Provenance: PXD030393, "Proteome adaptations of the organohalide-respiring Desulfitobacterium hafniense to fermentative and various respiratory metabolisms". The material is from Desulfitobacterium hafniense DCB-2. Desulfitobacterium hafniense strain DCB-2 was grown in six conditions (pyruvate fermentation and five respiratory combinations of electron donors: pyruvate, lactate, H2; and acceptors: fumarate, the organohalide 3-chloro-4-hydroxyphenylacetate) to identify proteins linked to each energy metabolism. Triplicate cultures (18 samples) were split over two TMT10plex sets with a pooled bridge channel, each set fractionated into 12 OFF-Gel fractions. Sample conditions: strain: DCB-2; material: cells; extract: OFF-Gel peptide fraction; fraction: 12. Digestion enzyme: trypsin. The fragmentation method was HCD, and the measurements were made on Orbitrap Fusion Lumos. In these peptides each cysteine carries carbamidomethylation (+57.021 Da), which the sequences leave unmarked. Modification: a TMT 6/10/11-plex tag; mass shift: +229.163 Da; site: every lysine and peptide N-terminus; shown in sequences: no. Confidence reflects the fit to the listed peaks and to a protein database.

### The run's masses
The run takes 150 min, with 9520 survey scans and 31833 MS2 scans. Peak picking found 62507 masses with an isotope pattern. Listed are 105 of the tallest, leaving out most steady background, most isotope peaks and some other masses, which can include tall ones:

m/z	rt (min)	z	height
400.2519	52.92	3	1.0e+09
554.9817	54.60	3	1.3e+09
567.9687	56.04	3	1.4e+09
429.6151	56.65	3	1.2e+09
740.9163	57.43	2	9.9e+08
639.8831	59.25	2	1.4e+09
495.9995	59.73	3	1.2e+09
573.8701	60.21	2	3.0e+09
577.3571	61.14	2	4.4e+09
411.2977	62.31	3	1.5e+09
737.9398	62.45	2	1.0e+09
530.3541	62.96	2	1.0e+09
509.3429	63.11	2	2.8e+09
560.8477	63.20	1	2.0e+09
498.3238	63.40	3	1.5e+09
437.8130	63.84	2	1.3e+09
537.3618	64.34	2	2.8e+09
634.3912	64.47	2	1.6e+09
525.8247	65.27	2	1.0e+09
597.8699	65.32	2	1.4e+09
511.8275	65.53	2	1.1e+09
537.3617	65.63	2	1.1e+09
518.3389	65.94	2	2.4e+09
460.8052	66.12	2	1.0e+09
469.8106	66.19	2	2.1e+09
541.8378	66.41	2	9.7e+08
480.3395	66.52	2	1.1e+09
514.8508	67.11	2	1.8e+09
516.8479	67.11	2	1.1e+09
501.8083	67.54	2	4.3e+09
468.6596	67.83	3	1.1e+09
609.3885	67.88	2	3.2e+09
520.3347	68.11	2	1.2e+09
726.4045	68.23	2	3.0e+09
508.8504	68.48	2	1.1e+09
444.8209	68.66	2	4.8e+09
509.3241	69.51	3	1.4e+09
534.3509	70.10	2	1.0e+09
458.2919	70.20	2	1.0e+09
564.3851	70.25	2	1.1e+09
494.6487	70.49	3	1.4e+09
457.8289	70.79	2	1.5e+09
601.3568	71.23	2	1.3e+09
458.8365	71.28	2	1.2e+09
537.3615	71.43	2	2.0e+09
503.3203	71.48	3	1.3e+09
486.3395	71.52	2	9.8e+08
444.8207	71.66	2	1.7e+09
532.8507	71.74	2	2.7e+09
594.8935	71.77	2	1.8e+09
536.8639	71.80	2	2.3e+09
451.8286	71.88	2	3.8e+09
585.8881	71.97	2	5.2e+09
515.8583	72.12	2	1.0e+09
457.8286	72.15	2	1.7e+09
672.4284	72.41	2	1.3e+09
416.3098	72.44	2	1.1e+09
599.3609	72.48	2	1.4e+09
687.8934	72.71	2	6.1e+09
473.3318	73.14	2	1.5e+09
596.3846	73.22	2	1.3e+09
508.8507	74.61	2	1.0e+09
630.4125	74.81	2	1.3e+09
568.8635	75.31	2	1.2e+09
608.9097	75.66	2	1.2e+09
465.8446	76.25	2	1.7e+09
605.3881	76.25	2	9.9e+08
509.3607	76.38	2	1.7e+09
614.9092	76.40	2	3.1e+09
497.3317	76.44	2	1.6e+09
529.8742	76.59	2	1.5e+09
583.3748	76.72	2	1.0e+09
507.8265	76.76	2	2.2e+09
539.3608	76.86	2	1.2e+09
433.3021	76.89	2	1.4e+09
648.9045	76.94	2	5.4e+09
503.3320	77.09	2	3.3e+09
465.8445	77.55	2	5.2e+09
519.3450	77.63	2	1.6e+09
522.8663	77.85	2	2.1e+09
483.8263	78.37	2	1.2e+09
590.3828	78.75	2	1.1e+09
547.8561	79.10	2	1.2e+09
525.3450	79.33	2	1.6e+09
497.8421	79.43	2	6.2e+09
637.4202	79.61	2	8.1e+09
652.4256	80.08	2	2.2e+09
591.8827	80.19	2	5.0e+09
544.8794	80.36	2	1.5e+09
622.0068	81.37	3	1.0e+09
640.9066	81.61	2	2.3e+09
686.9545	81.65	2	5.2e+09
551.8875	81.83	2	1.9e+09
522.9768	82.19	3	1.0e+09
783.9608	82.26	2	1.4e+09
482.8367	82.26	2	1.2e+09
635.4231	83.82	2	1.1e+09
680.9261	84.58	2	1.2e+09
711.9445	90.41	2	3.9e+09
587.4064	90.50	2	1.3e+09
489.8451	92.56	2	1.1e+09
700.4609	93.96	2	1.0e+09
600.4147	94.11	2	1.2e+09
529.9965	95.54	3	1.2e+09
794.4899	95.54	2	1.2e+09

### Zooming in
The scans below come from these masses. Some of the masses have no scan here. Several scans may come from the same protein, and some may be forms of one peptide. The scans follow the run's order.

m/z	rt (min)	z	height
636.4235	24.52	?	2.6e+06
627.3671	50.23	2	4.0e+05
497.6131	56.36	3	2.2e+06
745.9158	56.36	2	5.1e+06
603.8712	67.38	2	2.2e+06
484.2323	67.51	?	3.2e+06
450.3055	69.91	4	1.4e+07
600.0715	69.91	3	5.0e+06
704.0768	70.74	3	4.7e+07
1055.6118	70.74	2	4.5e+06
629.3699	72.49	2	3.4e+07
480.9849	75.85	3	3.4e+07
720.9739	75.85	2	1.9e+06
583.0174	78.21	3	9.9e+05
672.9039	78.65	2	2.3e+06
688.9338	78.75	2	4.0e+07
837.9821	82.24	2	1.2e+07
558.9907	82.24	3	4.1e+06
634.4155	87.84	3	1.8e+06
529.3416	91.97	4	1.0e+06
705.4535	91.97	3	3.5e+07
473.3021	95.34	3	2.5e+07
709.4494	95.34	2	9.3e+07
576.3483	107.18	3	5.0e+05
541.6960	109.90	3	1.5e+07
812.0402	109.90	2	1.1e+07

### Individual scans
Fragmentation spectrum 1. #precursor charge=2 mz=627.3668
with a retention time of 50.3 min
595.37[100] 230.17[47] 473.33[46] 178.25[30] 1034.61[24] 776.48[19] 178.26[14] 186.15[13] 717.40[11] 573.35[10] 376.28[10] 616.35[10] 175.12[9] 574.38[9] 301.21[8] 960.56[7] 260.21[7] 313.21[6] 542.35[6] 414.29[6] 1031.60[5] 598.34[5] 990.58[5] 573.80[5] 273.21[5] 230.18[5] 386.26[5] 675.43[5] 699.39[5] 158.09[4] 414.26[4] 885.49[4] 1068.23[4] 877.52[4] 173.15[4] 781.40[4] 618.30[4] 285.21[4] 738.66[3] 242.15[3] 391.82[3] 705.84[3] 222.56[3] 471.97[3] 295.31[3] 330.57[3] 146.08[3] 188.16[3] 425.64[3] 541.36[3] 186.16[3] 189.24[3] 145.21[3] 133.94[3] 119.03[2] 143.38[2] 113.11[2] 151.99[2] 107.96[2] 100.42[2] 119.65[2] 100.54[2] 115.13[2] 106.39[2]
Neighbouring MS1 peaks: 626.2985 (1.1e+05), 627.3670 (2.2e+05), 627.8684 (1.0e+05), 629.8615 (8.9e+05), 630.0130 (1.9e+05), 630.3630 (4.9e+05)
Marked peaks:
y1 +K	376.28
y2 +P	473.33
y3 +T	574.38
y4 +T	675.43
y5 +T	776.48
y6 +T	877.52
b5	781.40
b2-CH4SO	414.26
b4-CH4SO	616.35
b5-CH4SO	717.40
p-CH4SO²⁺	595.37
whole tag	230.17
Sequence: M[+15.9949]TTTTPK [99%]
From: Cytochrome b561 bacterial/Ni-hydrogenase domain-containing protein (Dhaf_4395, B8FVJ8)

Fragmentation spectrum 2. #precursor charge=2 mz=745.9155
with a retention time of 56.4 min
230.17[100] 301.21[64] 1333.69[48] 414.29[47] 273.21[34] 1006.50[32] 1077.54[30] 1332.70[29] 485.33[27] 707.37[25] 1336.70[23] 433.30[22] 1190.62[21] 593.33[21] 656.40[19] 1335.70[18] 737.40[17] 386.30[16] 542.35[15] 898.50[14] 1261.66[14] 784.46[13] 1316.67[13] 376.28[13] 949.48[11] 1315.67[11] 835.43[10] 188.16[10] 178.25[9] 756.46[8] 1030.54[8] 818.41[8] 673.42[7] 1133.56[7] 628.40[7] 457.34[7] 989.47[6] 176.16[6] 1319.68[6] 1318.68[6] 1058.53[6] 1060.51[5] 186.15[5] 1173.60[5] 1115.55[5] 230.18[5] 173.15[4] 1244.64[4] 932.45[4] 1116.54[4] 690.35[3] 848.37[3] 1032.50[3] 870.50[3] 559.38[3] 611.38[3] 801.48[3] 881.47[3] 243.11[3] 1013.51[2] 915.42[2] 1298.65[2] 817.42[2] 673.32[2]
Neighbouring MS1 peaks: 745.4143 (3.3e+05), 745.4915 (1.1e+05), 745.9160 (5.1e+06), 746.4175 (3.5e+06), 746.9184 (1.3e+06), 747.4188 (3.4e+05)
Marked peaks:
y1 +K	376.28
y2 +G	433.30
y3 +C	593.33
y4 +N	707.37
y5 +Q	835.43
y6 +N	949.48
y7 +G	1006.50
y8 +A	1077.54
y9 +L	1190.62
b1 +A	301.21
b2 +L	414.29
b3 +A	485.33
b4 +G	542.35
b5 +N	656.40
b6 +Q	784.46
b7 +N	898.50
b8 +C	1058.53
b9 +G	1115.55
y4-NH3	690.35
y5-NH3	818.41
y6-NH3	932.45
y7-NH3	989.47
y8-NH3	1060.51
y9-NH3	1173.60
b7-NH3	881.47
a1	273.21
a2	386.30
a3	457.34
a5	628.40
a6	756.46
a7	870.50
a8	1030.54
p-NH3²⁺	737.40
int(NQ)	243.11
whole tag	230.17
Sequence: ALAGNQNCGK [99%]
From: Ferrous iron transport protein B (Dhaf_0292, B8G0U1)

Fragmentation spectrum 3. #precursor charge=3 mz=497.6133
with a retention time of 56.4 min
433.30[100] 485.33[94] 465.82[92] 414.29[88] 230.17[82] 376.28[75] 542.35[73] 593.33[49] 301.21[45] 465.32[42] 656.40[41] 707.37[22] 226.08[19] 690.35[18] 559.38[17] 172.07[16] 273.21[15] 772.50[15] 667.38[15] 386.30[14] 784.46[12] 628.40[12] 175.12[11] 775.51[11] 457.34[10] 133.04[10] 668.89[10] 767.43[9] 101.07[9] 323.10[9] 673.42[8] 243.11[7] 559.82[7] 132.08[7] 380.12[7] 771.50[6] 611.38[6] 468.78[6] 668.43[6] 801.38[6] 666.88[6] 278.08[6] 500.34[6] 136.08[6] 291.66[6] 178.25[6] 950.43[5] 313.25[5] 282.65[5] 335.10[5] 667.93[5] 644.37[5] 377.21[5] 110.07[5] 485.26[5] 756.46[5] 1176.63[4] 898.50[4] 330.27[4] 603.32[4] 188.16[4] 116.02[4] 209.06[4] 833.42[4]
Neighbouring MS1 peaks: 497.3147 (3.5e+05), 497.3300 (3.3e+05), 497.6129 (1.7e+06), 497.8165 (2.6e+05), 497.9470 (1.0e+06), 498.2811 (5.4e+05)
Same neutral mass as scan 2, at another charge and at about the same time. The peaks in common include scan 2's b4, b5, b6, b7, y1, y2, y3 and y4.
Marked peaks:
y1 +K	376.28
y2 +G	433.30
y3 +C	593.33
y4 +N	707.37
b1 +A	301.21
b2 +L	414.29
b3 +A	485.33
b4 +G	542.35
b5 +N	656.40
b6 +Q	784.46
b7 +N	898.50
y4-NH3	690.35
b6-NH3	767.43
a1	273.21
a2	386.30
a3	457.34
a5	628.40
a6	756.46
int(GN)	172.07
int(NQ)	243.11
immonium Q	101.07
immonium C(cam)	133.04
whole tag	230.17
Sequence: ALAGNQNCGK [99%]
From: Ferrous iron transport protein B (Dhaf_0292, B8G0U1)

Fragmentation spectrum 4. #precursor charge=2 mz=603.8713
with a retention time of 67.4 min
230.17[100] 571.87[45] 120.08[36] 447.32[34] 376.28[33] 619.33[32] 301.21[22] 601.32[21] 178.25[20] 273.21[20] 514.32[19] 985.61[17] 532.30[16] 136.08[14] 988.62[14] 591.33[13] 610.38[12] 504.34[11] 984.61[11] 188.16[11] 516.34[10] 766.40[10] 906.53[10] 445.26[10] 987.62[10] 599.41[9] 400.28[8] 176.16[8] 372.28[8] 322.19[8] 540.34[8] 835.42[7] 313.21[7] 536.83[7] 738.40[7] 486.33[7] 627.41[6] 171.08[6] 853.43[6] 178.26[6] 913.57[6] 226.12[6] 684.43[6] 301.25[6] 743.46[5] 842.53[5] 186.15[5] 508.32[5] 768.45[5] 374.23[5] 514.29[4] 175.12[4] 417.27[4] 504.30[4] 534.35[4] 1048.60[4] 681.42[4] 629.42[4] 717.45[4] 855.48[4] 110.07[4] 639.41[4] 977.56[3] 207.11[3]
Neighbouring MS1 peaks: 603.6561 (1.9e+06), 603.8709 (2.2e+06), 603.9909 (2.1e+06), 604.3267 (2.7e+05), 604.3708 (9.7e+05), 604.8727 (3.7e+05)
Marked peaks:
y1 +K	376.28
y6	906.53
b1 +A	301.21
b2 +V	400.28
b3 +N	514.32
b4 +I	627.41
b5 +G	684.43
y3-CH4SO	516.34
y4-CH4SO	629.42
y5-CH4SO	743.46
y6-CH4SO	842.53
b4-NH3	610.38
a1	273.21
a2	372.28
a3	486.33
a4	599.41
p-CH4SO²⁺	571.87
whole tag	230.17
Sequence: AVNIGM[+15.9949]K [99%]
From: Peptidoglycan glycosyltransferase RodA (rodA, B8FUS9)

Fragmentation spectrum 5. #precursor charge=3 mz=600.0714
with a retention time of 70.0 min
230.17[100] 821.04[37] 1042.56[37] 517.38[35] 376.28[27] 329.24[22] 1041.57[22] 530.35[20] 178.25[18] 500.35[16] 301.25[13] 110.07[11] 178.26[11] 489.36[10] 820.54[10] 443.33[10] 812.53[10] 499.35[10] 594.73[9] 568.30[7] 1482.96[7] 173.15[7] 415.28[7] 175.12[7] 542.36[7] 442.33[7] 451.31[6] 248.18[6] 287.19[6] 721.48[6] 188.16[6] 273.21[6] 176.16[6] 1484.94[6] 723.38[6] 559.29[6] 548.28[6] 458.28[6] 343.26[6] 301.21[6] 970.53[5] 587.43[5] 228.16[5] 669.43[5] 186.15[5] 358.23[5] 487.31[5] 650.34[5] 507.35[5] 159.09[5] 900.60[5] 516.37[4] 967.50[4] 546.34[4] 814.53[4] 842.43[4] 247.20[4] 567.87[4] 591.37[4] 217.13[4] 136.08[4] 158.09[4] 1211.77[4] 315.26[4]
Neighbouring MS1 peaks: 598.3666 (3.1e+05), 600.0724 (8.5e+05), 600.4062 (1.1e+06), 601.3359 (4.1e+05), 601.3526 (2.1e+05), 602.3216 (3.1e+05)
Marked peaks:
y1 +K	376.28
y3 +PG	530.35
y9	1211.77
b1 +K	587.43
b3²⁺ +IE	415.28
b4 +A	900.60
b5²⁺ +I	507.35
y4-NH3	669.43
b3-NH3	812.53
whole tag	230.17
Sequence: KIEAIVRPGK [90%]
From: Nitrogen regulatory protein P-II (Dhaf_1065, B8FZQ1)

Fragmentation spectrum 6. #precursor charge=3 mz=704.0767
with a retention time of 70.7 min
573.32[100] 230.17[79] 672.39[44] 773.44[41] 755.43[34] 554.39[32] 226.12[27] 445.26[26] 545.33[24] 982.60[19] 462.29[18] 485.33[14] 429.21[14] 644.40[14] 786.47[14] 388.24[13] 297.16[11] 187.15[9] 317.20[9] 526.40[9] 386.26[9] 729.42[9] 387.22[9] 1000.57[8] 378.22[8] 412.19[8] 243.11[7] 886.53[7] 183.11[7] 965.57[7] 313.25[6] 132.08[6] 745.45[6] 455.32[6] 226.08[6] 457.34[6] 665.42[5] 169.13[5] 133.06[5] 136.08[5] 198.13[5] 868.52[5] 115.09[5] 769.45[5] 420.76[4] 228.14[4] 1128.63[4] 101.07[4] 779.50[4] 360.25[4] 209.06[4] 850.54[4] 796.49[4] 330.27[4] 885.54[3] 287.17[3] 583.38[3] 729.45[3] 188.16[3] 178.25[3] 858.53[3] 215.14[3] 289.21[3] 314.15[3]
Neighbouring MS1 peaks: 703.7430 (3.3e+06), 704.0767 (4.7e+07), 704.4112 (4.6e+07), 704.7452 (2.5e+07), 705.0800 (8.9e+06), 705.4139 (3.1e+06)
Marked peaks:
y1 +N	133.06
y4 +PQA	429.21
y5 +K	786.47
y6 +V	885.54
y7 +P	982.60
y12²⁺	769.45
b1 +S	317.20
b2 +A	388.24
b3 +G	445.26
b4 +Q	573.32
b5 +V	672.39
b6 +T	773.44
b7 +I	886.53
b8 +N	1000.57
b9 +Q	1128.63
y3-H2O	314.15
y4-NH3	412.19
y7-NH3	965.57
b6-H2O	755.43
b7-H2O	868.52
a1	289.21
a2	360.25
a4	545.33
a5	644.40
a6	745.45
a7	858.53
int(TI-CO)	187.15
int(QP-CO)	198.13
int(TI)	215.14
int(QP)	226.12
int(QV)	228.14
int(NQ)	243.11
int(PQA)	297.16
int(KP)	455.32
int(VK)	457.34
int(PVK)	554.39
int(KPQ)	583.38
int(PVKPQ)	779.50
int(PVKPQA)	850.54
immonium Q	101.07
whole tag	230.17
Sequence: SAGQVTINQPVKPQAN [99%]
From: Molybdopterin molybdenumtransferase (Dhaf_4098, B8FTL5)

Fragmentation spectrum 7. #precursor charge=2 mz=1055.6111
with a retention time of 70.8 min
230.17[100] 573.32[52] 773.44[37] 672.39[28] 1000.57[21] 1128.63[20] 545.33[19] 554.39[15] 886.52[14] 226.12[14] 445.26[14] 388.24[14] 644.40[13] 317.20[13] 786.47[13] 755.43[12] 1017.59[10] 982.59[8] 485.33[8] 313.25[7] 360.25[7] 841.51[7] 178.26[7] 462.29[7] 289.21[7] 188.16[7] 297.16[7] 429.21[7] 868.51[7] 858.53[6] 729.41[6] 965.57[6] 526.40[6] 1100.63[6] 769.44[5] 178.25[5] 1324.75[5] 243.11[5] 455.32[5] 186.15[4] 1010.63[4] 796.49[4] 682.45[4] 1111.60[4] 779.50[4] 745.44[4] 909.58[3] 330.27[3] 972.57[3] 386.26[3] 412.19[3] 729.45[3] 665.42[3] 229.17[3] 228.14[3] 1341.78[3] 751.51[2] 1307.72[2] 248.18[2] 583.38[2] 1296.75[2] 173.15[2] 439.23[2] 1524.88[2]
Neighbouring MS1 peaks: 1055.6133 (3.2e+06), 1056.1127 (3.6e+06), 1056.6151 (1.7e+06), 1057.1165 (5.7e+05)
The same neutral mass as scan 6, in a different charge state and at about the same time. The peaks in common include scan 6's b5, b6, b7, b8, b9, y4, y5 and y7.
Marked peaks:
y4	429.21
y5 +K	786.47
y7 +PV	982.59
b1 +S	317.20
b2 +A	388.24
b3 +G	445.26
b4 +Q	573.32
b5 +V	672.39
b6 +T	773.44
b7 +I	886.52
b8 +N	1000.57
b9 +Q	1128.63
b11 +PV	1324.75
b12²⁺ +K	841.51
y4-NH3	412.19
y7-NH3	965.57
b6-H2O	755.43
b7-H2O	868.51
b9-NH3	1111.60
b11-NH3	1307.72
a1	289.21
a2	360.25
a4	545.33
a5	644.40
a6	745.44
a7	858.53
a8	972.57
a9	1100.63
a11	1296.75
int(QP)	226.12
int(QV)	228.14
int(NQ)	243.11
int(PQA)	297.16
int(NQPV)	439.23
int(KP)	455.32
int(PVK)	554.39
int(KPQ)	583.38
int(QPVK)	682.45
int(PVKPQ)	779.50
whole tag	230.17
Sequence: SAGQVTINQPVKPQAN [99%]
From: Molybdopterin molybdenumtransferase (Dhaf_4098, B8FTL5)

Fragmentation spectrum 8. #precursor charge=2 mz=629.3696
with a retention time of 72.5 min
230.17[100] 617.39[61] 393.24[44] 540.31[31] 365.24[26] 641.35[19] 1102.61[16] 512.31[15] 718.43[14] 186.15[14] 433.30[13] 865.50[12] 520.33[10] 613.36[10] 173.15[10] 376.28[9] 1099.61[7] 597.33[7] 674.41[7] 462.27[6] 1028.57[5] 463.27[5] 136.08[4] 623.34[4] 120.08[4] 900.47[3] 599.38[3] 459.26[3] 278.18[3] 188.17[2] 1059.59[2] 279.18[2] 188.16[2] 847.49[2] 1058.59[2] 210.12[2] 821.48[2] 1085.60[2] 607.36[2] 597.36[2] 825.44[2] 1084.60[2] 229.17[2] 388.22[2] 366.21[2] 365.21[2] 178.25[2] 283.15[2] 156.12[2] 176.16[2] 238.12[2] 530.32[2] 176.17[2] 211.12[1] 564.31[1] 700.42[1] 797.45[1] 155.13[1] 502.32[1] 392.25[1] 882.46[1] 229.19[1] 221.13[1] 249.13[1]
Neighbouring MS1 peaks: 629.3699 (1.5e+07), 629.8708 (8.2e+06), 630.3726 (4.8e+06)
Marked peaks:
y1 +K	376.28
y2 +G	433.30
y3 +S	520.33
y4 +P	617.39
y5 +T	718.43
y6 +F	865.50
b1 +Y	393.24
b2 +F	540.31
b3 +T	641.35
b5 +PS	825.44
b6 +G	882.46
y3-H2O	502.32
y4-H2O	599.38
y5-H2O	700.42
y6-H2O	847.49
b3-H2O	623.34
a1	365.24
a2	512.31
a3	613.36
a5	797.45
int(FT-CO)	221.13
int(FT)	249.13
immonium F	120.08
immonium Y	136.08
whole tag	230.17
Sequence: YFTPSGK [99%]
From: 4Fe-4S ferredoxin, iron-sulfur binding (Dhaf_0257, B8G0Q6)

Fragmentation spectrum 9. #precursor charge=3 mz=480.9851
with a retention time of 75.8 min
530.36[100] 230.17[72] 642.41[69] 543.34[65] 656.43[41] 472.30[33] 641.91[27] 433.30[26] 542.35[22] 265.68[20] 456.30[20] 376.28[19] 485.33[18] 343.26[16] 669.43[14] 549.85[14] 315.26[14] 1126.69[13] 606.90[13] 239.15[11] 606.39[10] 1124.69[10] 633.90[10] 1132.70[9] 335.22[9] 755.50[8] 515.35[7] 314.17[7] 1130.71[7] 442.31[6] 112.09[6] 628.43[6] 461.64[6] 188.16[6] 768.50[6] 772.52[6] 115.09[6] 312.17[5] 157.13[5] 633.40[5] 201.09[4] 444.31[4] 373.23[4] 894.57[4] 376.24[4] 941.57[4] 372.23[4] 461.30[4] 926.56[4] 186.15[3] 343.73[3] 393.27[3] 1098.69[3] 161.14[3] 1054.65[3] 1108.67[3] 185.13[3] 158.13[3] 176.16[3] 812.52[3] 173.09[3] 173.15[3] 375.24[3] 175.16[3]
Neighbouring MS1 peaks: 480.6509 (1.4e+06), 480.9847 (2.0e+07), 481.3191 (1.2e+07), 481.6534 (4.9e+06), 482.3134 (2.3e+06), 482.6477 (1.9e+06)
Relative to scan 5, the neutral mass is about 357.26 Da lighter. Shared peaks include that scan's y1 and y3. Shifted by that mass: scan 5's b4 to 543.34 (b3 here).
Marked peaks:
y1 +K	376.28
y2 +G	433.30
y3 +P	530.36
y3²⁺	265.68
y4²⁺ +R	343.73
y5²⁺ +V	393.27
y7²⁺ +AI	485.33
y8 +E	1098.69
y8²⁺	549.85
b1 +I	343.26
b2 +E	472.30
b3 +A	543.34
b4 +I	656.43
b5 +V	755.50
b6²⁺ +R	456.30
y4-NH3	669.43
y4-NH3²⁺	335.22
y5-NH3	768.50
b6-NH3	894.57
a1	315.26
a2	444.31
a3	515.35
a4	628.43
int(AI-CO)	157.13
int(EA-CO)	173.09
int(AI)	185.13
int(EA)	201.09
int(EAI)	314.17
immonium R-NH3	112.09
whole tag	230.17
Sequence: IEAIVRPGK [99%]
From: Nitrogen regulatory protein P-II (Dhaf_1065, B8FZQ1)

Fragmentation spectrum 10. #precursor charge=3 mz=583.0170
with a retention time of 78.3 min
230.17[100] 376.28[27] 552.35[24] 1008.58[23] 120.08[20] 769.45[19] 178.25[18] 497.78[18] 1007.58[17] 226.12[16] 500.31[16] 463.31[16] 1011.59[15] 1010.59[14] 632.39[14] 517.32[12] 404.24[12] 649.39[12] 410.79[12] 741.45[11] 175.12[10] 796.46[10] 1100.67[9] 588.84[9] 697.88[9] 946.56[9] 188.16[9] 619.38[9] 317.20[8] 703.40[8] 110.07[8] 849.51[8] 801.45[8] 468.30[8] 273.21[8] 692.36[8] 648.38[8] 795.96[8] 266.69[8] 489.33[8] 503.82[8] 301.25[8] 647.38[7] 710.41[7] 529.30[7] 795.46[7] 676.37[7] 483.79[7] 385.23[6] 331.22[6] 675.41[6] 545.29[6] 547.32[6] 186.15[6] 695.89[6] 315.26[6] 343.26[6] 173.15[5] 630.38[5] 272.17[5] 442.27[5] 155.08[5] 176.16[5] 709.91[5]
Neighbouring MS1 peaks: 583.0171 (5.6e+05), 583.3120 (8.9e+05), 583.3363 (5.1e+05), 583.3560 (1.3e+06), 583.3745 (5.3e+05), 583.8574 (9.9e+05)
Marked peaks:
y1 +K	376.28
y2²⁺ +R	266.69
y8	1100.67
y11²⁺ +GNF	709.91
b3 +VGN	500.31
b4 +F	647.38
b6 +PG	801.45
y3-NH3	630.38
a1	301.25
a4	619.38
immonium F	120.08
whole tag	230.17
y11²⁺ 13C	710.41
Sequence: VGNFPGVTVDRK [99%]
From: Ferrous iron transport protein B (Dhaf_0292, B8G0U1)

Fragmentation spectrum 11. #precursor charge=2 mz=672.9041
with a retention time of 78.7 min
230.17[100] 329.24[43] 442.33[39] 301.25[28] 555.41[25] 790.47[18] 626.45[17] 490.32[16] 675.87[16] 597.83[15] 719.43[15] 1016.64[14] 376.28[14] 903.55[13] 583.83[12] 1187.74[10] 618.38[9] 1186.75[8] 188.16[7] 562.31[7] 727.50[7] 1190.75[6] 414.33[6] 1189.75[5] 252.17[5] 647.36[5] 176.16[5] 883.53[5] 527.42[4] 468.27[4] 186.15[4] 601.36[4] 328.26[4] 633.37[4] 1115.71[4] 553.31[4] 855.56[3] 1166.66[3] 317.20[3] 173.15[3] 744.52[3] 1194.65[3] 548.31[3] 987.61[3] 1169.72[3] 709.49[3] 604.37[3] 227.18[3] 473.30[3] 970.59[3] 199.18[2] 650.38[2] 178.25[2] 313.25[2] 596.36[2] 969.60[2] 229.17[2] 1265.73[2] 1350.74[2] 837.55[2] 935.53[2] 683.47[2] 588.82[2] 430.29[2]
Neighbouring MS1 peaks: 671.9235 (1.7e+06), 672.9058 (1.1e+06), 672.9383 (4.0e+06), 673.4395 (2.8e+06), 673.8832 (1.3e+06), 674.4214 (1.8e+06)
Marked peaks:
y1 +K	376.28
y3 +GY	596.36
b1 +S	317.20
b2 +I	430.29
b4 +YG	650.38
whole tag	230.17
Sequence: SIYGVGYK [90%]
From: Stage 0 sporulation protein A homolog (Dhaf_1756, B8FPY8)
Apparently also in the isolation window: VLLATQNK [z=2] - b2 442.33, y2 490.32, b3 555.41, y3 618.38, b4 626.45, y4 719.43, b5 727.50, y5 790.47, b6 855.56, y6 903.55, b7 969.60, y7 1016.64

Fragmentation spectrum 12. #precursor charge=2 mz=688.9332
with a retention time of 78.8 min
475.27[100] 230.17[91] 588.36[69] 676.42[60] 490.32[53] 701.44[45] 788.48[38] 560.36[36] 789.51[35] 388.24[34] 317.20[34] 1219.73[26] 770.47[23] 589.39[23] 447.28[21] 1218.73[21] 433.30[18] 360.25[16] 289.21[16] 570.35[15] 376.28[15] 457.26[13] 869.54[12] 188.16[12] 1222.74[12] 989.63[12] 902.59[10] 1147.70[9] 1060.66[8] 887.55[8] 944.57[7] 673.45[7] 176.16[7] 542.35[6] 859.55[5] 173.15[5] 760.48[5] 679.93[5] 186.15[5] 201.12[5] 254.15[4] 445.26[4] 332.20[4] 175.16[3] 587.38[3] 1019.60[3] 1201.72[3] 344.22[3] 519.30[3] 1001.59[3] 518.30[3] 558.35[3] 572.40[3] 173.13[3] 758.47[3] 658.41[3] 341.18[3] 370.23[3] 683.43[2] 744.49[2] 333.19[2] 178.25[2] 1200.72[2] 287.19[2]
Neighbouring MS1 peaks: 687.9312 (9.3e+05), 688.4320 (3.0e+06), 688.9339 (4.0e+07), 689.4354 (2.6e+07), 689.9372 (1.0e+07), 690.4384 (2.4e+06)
Marked peaks:
y1 +K	376.28
y2 +G	433.30
y3 +G	490.32
y4 +V	589.39
y5 +S	676.42
y6 +I	789.51
y7 +I	902.59
y8 +S	989.63
y9 +A	1060.66
b1 +S	317.20
b2 +A	388.24
b3 +S	475.27
b4 +I	588.36
b5 +I	701.44
b6 +S	788.48
b7 +V	887.55
b8 +G	944.57
b9 +G	1001.59
y5-H2O	658.41
b2-H2O	370.23
b3-H2O	457.26
b4-H2O	570.35
b5-H2O	683.43
b6-H2O	770.47
b7-H2O	869.54
a1	289.21
a2	360.25
a3	447.28
a4	560.36
a5	673.45
a6	760.48
a7	859.55
p-H2O²⁺	679.93
int(SI-CO)	173.13
int(SI)	201.12
whole tag	230.17
Sequence: SASIISVGGK [99%]
From: Ferrous iron transport protein B (Dhaf_0292, B8G0U1)

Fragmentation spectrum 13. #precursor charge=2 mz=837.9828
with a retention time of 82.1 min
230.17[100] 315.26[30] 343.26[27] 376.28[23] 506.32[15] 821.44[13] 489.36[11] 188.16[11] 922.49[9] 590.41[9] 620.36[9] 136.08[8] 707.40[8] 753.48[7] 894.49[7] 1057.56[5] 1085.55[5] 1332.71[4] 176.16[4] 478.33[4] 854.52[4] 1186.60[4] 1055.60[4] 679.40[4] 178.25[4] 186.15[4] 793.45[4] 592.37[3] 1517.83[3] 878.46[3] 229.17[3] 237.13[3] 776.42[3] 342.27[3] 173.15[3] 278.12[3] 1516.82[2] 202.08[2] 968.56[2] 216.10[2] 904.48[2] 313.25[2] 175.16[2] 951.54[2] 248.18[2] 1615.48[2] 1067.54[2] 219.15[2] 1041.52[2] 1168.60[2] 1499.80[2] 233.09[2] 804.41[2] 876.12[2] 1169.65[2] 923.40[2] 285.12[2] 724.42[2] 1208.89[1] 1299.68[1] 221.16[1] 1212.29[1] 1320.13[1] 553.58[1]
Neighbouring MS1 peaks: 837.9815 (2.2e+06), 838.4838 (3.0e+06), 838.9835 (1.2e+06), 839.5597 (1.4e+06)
Marked peaks:
y1 +K	376.28
y2 +L	489.36
y3 +T	590.41
y4 +Y	753.48
y5 +T	854.52
y6 +N	968.56
y7 +S	1055.60
y8 +N	1169.65
y9 +Y	1332.71
b1 +I	343.26
b2 +Y	506.32
b3 +N	620.36
b4 +S	707.40
b5 +N	821.44
b6 +T	922.49
b7 +Y	1085.55
b8 +T	1186.60
b9 +L	1299.68
y6-NH3	951.54
b5-NH3	804.41
b6-H2O	904.48
b7-H2O	1067.54
b8-H2O	1168.60
a1	315.26
a2	478.33
a3	592.37
a4	679.40
a5	793.45
a6	894.49
a7	1057.56
int(NS)	202.08
int(NT)	216.10
int(YN)	278.12
immonium Y	136.08
whole tag	230.17
Sequence: IYNSNTYTLK [99%]
From: Molybdopterin molybdenumtransferase (Dhaf_4098, B8FTL5)

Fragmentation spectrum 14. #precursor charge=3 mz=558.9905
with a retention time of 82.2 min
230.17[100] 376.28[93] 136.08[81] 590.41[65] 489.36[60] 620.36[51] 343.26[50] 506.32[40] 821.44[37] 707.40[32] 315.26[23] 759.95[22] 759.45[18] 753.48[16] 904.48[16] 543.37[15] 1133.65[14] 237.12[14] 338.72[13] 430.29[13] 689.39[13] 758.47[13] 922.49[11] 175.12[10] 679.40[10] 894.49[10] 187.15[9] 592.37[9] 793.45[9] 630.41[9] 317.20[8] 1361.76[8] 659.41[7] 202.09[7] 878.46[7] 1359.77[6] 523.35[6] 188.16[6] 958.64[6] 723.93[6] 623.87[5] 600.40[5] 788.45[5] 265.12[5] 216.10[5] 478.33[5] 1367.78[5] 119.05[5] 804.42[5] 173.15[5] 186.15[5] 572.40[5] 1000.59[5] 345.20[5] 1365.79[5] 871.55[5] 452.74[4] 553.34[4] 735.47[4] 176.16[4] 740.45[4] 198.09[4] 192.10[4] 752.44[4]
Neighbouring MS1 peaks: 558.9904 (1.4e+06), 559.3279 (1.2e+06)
Same neutral mass as scan 13, at another charge and at about the same time. Recurring here: that scan's b3, b4, b5, b6, y1, y2, y3 and y4.
Marked peaks:
y1 +K	376.28
y2 +L	489.36
y3 +T	590.41
y4 +Y	753.48
b1 +I	343.26
b2 +Y	506.32
b3 +N	620.36
b4 +S	707.40
b5 +N	821.44
b6 +T	922.49
y3-H2O	572.40
y4-H2O	735.47
b4-H2O	689.39
b5-NH3	804.42
b6-H2O	904.48
a1	315.26
a2	478.33
a3	592.37
a4	679.40
a5	793.45
a6	894.49
int(NT-H2O)	198.09
int(NT)	216.10
int(TY-CO)	237.12
int(TY)	265.12
immonium Y	136.08
whole tag	230.17
Sequence: IYNSNTYTLK [99%]
From: Molybdopterin molybdenumtransferase (Dhaf_4098, B8FTL5)
Apparently also in the isolation window: SLISQLESGKR [z=3] - y1 175.12, b2 430.29, b3 543.37, b4 630.41, b5 758.47, b6 871.55, b7 1000.59, y8 1133.65

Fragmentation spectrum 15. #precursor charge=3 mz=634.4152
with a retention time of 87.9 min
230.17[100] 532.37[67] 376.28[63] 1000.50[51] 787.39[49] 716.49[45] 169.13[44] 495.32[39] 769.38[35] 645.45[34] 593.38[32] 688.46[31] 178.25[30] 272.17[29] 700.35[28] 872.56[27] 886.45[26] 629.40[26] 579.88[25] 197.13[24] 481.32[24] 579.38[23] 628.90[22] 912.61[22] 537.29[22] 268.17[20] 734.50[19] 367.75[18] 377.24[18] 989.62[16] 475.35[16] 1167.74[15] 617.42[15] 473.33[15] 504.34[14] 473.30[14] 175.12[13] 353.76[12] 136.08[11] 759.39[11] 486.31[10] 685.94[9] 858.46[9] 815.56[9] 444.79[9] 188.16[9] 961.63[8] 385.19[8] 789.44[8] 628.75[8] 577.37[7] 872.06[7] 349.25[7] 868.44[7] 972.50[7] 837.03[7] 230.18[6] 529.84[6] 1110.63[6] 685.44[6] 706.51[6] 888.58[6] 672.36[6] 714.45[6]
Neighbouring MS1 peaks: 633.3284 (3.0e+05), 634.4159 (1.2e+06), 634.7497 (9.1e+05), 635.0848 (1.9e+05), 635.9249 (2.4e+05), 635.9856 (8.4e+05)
Marked peaks:
y1 +K	376.28
y2 +V	475.35
y3 +G	532.37
y4 +L	645.45
y5 +A	716.49
y6 +V	815.56
y7 +P	912.61
y10 +PGT	1167.74
b1 +F	377.24
b2 +K	734.50
b2²⁺	367.75
b4 +PG	888.58
b4²⁺	444.79
b5 +T	989.62
b5²⁺	495.32
b7²⁺ +PV	593.38
b8²⁺ +A	628.90
b9²⁺ +L	685.44
b5-H2O²⁺	486.31
a1	349.25
a2	706.51
a5	961.63
int(PVA)	268.17
whole tag	230.17
b8²⁺ 13C	629.40
b9²⁺ 13C	685.94
Sequence: FKPGTPVALGVK [99%]
From: Molybdopterin molybdenumtransferase (Dhaf_4098, B8FTL5)

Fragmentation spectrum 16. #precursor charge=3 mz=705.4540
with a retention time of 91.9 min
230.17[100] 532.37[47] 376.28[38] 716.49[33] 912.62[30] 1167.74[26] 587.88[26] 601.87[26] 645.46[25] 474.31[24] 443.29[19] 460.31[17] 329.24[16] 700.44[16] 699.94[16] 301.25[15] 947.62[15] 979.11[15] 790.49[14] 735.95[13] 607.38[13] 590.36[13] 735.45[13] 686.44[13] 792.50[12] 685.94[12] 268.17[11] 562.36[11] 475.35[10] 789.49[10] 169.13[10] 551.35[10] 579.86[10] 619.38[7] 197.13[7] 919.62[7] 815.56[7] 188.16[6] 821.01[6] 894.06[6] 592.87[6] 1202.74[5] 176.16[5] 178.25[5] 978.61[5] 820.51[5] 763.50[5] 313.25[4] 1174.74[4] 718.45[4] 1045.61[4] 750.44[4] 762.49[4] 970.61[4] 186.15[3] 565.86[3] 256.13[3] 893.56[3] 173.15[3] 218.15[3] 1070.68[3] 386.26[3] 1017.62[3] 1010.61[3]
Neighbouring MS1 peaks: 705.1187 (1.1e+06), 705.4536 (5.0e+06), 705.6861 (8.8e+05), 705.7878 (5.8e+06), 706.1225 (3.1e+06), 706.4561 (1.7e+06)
Against scan 15, the neutral mass is about 213.12 Da heavier. Shared peaks include that scan's y1, y2, y3, y4, y5, y6, y7 and y10. Moved by the same mass, divided by the ion's charge: scan 15's b1 to 590.36 (b3 here), b2 to 947.62 (b4 here), b2²⁺ to 474.31 (b4²⁺ here), b4²⁺ to 551.35 (b6²⁺ here), b5 to 1202.74 (b7 here).
Marked peaks:
y1 +K	376.28
y2 +V	475.35
y3 +G	532.37
y4 +L	645.46
y5 +A	716.49
y6 +V	815.56
y7 +P	912.62
y9 +GT	1070.68
y10 +P	1167.74
y13²⁺ +NFK	893.56
b1 +V	329.24
b2 +N	443.29
b3 +F	590.36
b4 +K	947.62
b4²⁺	474.31
b6²⁺ +PG	551.35
b7 +T	1202.74
b7²⁺	601.87
b9²⁺ +PV	699.94
b10²⁺ +A	735.45
b12²⁺ +LG	820.51
b7-H2O²⁺	592.87
a1	301.25
a3	562.36
a4	919.62
a7	1174.74
int(PV-CO)	169.13
int(PV)	197.13
int(PGT)	256.13
int(PVA)	268.17
int(NFK)	619.38
whole tag	230.17
b9²⁺ 13C	700.44
b10²⁺ 13C	735.95
b12²⁺ 13C	821.01
y13²⁺ 13C	894.06
Sequence: VNFKPGTPVALGVK [99%]
From: Molybdopterin molybdenumtransferase (Dhaf_4098, B8FTL5)

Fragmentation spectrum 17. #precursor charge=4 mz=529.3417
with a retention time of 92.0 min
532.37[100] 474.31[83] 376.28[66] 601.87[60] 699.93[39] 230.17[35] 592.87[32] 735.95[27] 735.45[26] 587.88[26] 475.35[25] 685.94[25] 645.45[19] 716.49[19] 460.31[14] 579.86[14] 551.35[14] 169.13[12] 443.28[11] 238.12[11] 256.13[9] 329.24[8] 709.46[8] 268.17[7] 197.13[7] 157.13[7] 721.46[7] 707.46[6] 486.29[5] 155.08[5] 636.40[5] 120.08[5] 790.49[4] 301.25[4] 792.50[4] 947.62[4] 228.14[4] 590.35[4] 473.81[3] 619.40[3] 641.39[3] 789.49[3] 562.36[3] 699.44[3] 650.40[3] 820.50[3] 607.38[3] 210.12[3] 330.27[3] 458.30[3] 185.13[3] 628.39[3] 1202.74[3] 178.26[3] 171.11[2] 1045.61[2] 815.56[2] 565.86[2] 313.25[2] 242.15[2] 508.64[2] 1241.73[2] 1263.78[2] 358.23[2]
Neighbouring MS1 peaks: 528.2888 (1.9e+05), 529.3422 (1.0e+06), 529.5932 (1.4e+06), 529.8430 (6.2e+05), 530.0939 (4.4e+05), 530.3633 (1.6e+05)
Same neutral mass as scan 16, in a different charge state and at about the same time. The peaks in common include scan 16's b10²⁺, b12²⁺, y1, y2, y3, y4, y5 and y6.
Marked peaks:
y1 +K	376.28
y2 +V	475.35
y3 +G	532.37
y4 +L	645.45
y5 +A	716.49
y6 +V	815.56
b1 +V	329.24
b2 +N	443.28
b3 +F	590.35
b4 +K	947.62
b4²⁺	474.31
b6²⁺ +PG	551.35
b7 +T	1202.74
b7²⁺	601.87
b8²⁺ +P	650.40
b9²⁺ +V	699.93
b10²⁺ +A	735.45
b12²⁺ +LG	820.50
b7-H2O²⁺	592.87
b8-H2O²⁺	641.39
a1	301.25
a3	562.36
int(PG)	155.08
int(AL-CO)	157.13
int(PV-CO)	169.13
int(VA)	171.11
int(AL)	185.13
int(PV)	197.13
int(PGT-H2O)	238.12
int(ALG)	242.15
int(PGT)	256.13
int(PVA)	268.17
immonium F	120.08
whole tag	230.17
b10²⁺ 13C	735.95
Sequence: VNFKPGTPVALGVK [99%]
From: Molybdopterin molybdenumtransferase (Dhaf_4098, B8FTL5)

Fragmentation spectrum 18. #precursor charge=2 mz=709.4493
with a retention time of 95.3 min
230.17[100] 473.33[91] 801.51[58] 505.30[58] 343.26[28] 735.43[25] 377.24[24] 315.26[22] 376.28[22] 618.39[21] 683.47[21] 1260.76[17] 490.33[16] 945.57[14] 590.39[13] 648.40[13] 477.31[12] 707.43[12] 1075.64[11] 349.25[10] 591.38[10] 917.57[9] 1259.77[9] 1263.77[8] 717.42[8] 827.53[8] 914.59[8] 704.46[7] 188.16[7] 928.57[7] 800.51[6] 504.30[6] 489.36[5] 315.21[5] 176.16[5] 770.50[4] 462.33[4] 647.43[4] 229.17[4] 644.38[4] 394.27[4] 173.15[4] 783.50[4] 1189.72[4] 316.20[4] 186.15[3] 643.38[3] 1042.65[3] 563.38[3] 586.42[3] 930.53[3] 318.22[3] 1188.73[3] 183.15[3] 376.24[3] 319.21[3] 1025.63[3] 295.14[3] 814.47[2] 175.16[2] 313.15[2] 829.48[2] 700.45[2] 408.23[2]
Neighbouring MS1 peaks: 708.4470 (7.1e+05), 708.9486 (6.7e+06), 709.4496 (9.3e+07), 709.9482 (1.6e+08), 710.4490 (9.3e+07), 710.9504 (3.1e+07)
Marked peaks:
y1 +K	376.28
y2 +P	473.33
y3 +L	586.42
y4 +P	683.47
y6 +GS	827.53
y7 +T	928.57
y8 +F	1075.64
b1 +I	343.26
b2 +F	490.33
b3 +T	591.38
b4 +G	648.40
b5 +S	735.43
b7 +PL	945.57
y5-NH3²⁺	377.24
b5-H2O	717.42
b6-H2O	814.47
a1	315.26
a2	462.33
a3	563.38
a5	707.43
a7	917.57
p-H2O²⁺	700.45
whole tag	230.17
Sequence: IFTGSPLPK [99%]
From: Molybdopterin molybdenumtransferase (Dhaf_4098, B8FTL5)

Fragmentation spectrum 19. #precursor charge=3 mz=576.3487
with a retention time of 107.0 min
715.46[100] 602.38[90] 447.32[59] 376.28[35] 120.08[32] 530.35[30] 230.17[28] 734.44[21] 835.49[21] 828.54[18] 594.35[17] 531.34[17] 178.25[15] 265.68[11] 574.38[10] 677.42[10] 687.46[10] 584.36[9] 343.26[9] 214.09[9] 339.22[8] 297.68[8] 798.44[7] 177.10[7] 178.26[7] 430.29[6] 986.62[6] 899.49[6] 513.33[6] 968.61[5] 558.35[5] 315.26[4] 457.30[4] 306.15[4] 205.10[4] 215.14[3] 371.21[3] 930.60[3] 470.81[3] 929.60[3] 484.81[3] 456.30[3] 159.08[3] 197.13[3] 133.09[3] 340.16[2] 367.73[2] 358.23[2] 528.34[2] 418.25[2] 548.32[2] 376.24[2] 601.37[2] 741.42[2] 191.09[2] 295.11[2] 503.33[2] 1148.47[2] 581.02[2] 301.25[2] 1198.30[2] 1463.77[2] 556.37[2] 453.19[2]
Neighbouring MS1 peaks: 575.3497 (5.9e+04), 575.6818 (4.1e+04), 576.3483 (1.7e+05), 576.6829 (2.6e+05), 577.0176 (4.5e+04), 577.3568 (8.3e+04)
Marked peaks:
y1 +K	376.28
y2 +A	447.32
y3 +M[+15.9949]	594.35
y3²⁺	297.68
y4 +F	741.42
y4²⁺	371.21
y5 +G	798.44
y6 +T	899.49
b1 +I	343.26
b2 +S	430.29
b3 +T	531.34
b4 +A	602.38
b5 +L	715.46
b6 +I	828.54
b7 +T	929.60
b8 +G	986.62
y3-CH4SO	530.35
y3-CH4SO²⁺	265.68
y4-CH4SO	677.42
y4-CH4SO²⁺	339.22
y5-CH4SO	734.44
y6-CH4SO	835.49
b3-H2O	513.33
b4-H2O	584.36
b8-H2O	968.61
a1	315.26
a4	574.38
a5	687.46
int(TG)	159.08
int(GF-CO)	177.10
int(IT-H2O)	197.13
int(GF)	205.10
int(IT)	215.14
int(FM[+15.9949])	295.11
int(TGF)	306.15
int(TGFM[+15.9949])	453.19
immonium F	120.08
whole tag	230.17
b7 13C	930.60
Sequence: ISTALITGFM[+15.9949]AK [99%]
From: Ferrous iron transport protein B (Dhaf_0292, B8G0U1)

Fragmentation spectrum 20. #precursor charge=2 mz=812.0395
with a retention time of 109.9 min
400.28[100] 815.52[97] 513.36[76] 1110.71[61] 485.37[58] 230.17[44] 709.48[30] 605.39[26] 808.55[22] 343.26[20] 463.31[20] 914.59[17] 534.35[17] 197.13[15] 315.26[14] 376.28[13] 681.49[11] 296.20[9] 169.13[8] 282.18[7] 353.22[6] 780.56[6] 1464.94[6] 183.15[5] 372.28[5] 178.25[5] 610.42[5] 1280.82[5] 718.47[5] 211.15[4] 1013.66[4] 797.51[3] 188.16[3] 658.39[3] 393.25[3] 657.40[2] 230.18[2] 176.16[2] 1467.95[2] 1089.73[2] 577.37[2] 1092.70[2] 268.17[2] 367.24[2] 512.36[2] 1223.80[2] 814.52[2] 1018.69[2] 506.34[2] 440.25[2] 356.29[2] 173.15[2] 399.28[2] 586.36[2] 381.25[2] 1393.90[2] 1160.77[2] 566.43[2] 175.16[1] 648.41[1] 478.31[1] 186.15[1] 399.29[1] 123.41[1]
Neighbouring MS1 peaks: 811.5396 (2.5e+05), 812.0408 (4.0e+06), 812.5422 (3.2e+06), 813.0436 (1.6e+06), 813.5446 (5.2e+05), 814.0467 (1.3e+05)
Marked peaks:
y1 +K	376.28
y2 +S	463.31
y3 +A	534.35
y4 +A	605.39
y5 +I	718.47
y6 +P	815.52
y7 +V	914.59
y8 +V	1013.66
y9 +P	1110.71
y10 +I	1223.80
y11 +G	1280.82
b1 +L	343.26
b2 +G	400.28
b3 +I	513.36
b4 +P	610.42
b5 +V	709.48
b6 +V	808.55
b8 +PI	1018.69
b9 +A	1089.73
b10 +A	1160.77
y6-H2O	797.51
y9-H2O	1092.70
a1	315.26
a2	372.28
a3	485.37
a5	681.49
a6	780.56
int(PV-CO)	169.13
int(IP-CO)	183.15
int(PV)	197.13
int(IP)	211.15
int(GIP)	268.17
int(PIA)	282.18
int(PVV)	296.20
int(PIAA)	353.22
int(GIPV)	367.24
int(VPIA)	381.25
int(PVVP)	393.25
int(PIAAS)	440.25
int(PVVPI)	506.34
int(PVVPIA)	577.37
whole tag	230.17
Sequence: LGIPVVPIAASK [99%]
From: Ferrous iron transport protein B (Dhaf_0292, B8G0U1)

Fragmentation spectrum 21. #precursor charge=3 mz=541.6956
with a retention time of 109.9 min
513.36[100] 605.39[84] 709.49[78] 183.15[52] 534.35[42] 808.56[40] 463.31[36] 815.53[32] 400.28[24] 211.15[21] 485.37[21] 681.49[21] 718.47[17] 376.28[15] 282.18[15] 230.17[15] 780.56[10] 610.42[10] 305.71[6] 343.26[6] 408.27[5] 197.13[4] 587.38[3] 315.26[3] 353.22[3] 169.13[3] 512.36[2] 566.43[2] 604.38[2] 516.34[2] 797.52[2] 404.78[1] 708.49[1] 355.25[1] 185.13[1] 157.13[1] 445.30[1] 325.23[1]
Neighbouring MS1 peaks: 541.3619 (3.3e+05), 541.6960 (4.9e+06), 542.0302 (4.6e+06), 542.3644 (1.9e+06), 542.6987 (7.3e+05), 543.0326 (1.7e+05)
The same neutral mass as scan 20, at another charge and at about the same time. Recurring here: scan 20's b5, b6, y1, y2, y3, y4, y5 and y6.
Marked peaks:
y1 +K	376.28
y2 +S	463.31
y3 +A	534.35
y4 +A	605.39
y5 +I	718.47
y6 +P	815.53
y6²⁺	408.27
b1 +L	343.26
b2 +G	400.28
b3 +I	513.36
b4 +P	610.42
b5 +V	709.49
b6 +V	808.56
y2-H2O	445.30
y3-H2O	516.34
y4-H2O	587.38
y6-H2O	797.52
a1	315.26
a3	485.37
a5	681.49
a6	780.56
int(IA-CO)	157.13
int(PV-CO)	169.13
int(IP-CO)	183.15
int(IA)	185.13
int(PV)	197.13
int(IP)	211.15
int(PIA)	282.18
int(PIAA)	353.22
whole tag	230.17
Sequence: LGIPVVPIAASK [99%]
From: Ferrous iron transport protein B (Dhaf_0292, B8G0U1)

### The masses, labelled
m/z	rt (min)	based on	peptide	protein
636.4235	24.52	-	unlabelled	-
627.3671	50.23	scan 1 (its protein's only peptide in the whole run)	M[+15.9949]TTTTPK	Cytochrome b561 bacterial/Ni-hydrogenase domain-containing protein (B8FVJ8) (rests on one peptide)
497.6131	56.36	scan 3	ALAGNQNCGK	Ferrous iron transport protein B (B8G0U1)
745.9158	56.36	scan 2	ALAGNQNCGK	Ferrous iron transport protein B (B8G0U1)
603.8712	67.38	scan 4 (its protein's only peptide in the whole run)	AVNIGM[+15.9949]K	rodA (rests on one peptide)
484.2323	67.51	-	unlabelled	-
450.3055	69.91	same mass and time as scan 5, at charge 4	KIEAIVRPGK	Nitrogen regulatory protein P-II (B8FZQ1)
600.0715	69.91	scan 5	KIEAIVRPGK	Nitrogen regulatory protein P-II (B8FZQ1)
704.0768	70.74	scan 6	SAGQVTINQPVKPQAN	Molybdopterin molybdenumtransferase (B8FTL5)
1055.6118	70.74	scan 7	SAGQVTINQPVKPQAN	Molybdopterin molybdenumtransferase (B8FTL5)
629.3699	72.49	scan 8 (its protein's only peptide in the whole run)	YFTPSGK	4Fe-4S ferredoxin, iron-sulfur binding (B8G0Q6) (rests on one peptide)
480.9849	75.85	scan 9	IEAIVRPGK	Nitrogen regulatory protein P-II (B8FZQ1)
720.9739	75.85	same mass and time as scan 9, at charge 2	IEAIVRPGK	Nitrogen regulatory protein P-II (B8FZQ1)
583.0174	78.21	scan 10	VGNFPGVTVDRK	Ferrous iron transport protein B (B8G0U1)
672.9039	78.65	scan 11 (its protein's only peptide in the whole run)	SIYGVGYK	Stage 0 sporulation protein A homolog (B8FPY8) (rests on one peptide)
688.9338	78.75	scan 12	SASIISVGGK	Ferrous iron transport protein B (B8G0U1)
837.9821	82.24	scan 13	IYNSNTYTLK	Molybdopterin molybdenumtransferase (B8FTL5)
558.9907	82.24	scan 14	IYNSNTYTLK	Molybdopterin molybdenumtransferase (B8FTL5)
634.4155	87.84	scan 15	FKPGTPVALGVK	Molybdopterin molybdenumtransferase (B8FTL5)
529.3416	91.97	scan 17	VNFKPGTPVALGVK	Molybdopterin molybdenumtransferase (B8FTL5)
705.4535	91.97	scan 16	VNFKPGTPVALGVK	Molybdopterin molybdenumtransferase (B8FTL5)
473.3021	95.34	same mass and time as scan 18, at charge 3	IFTGSPLPK	Molybdopterin molybdenumtransferase (B8FTL5)
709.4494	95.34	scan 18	IFTGSPLPK	Molybdopterin molybdenumtransferase (B8FTL5)
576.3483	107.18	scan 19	ISTALITGFM[+15.9949]AK	Ferrous iron transport protein B (B8G0U1)
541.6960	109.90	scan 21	LGIPVVPIAASK	Ferrous iron transport protein B (B8G0U1)
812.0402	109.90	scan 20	LGIPVVPIAASK	Ferrous iron transport protein B (B8G0U1)

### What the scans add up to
- Scans 2, 3, 10, 12, 19, 20 and 21: 5 peptides of Ferrous iron transport protein B (Dhaf_0292, B8G0U1). These scans cover residues 11-20, 119-128, 142-153, 248-259 and 689-700 of its 784 residues.
- Scans 5 and 9: 2 peptides of Nitrogen regulatory protein P-II (Dhaf_1065, B8FZQ1). These scans cover residues 3-12 of its 112 residues.
- Scans 6, 7, 13, 14, 15, 16, 17 and 18: 5 peptides of Molybdopterin molybdenumtransferase (Dhaf_4098, B8FTL5). These scans cover residues 95-103, 117-132, 198-207 and 273-286 of its 404 residues.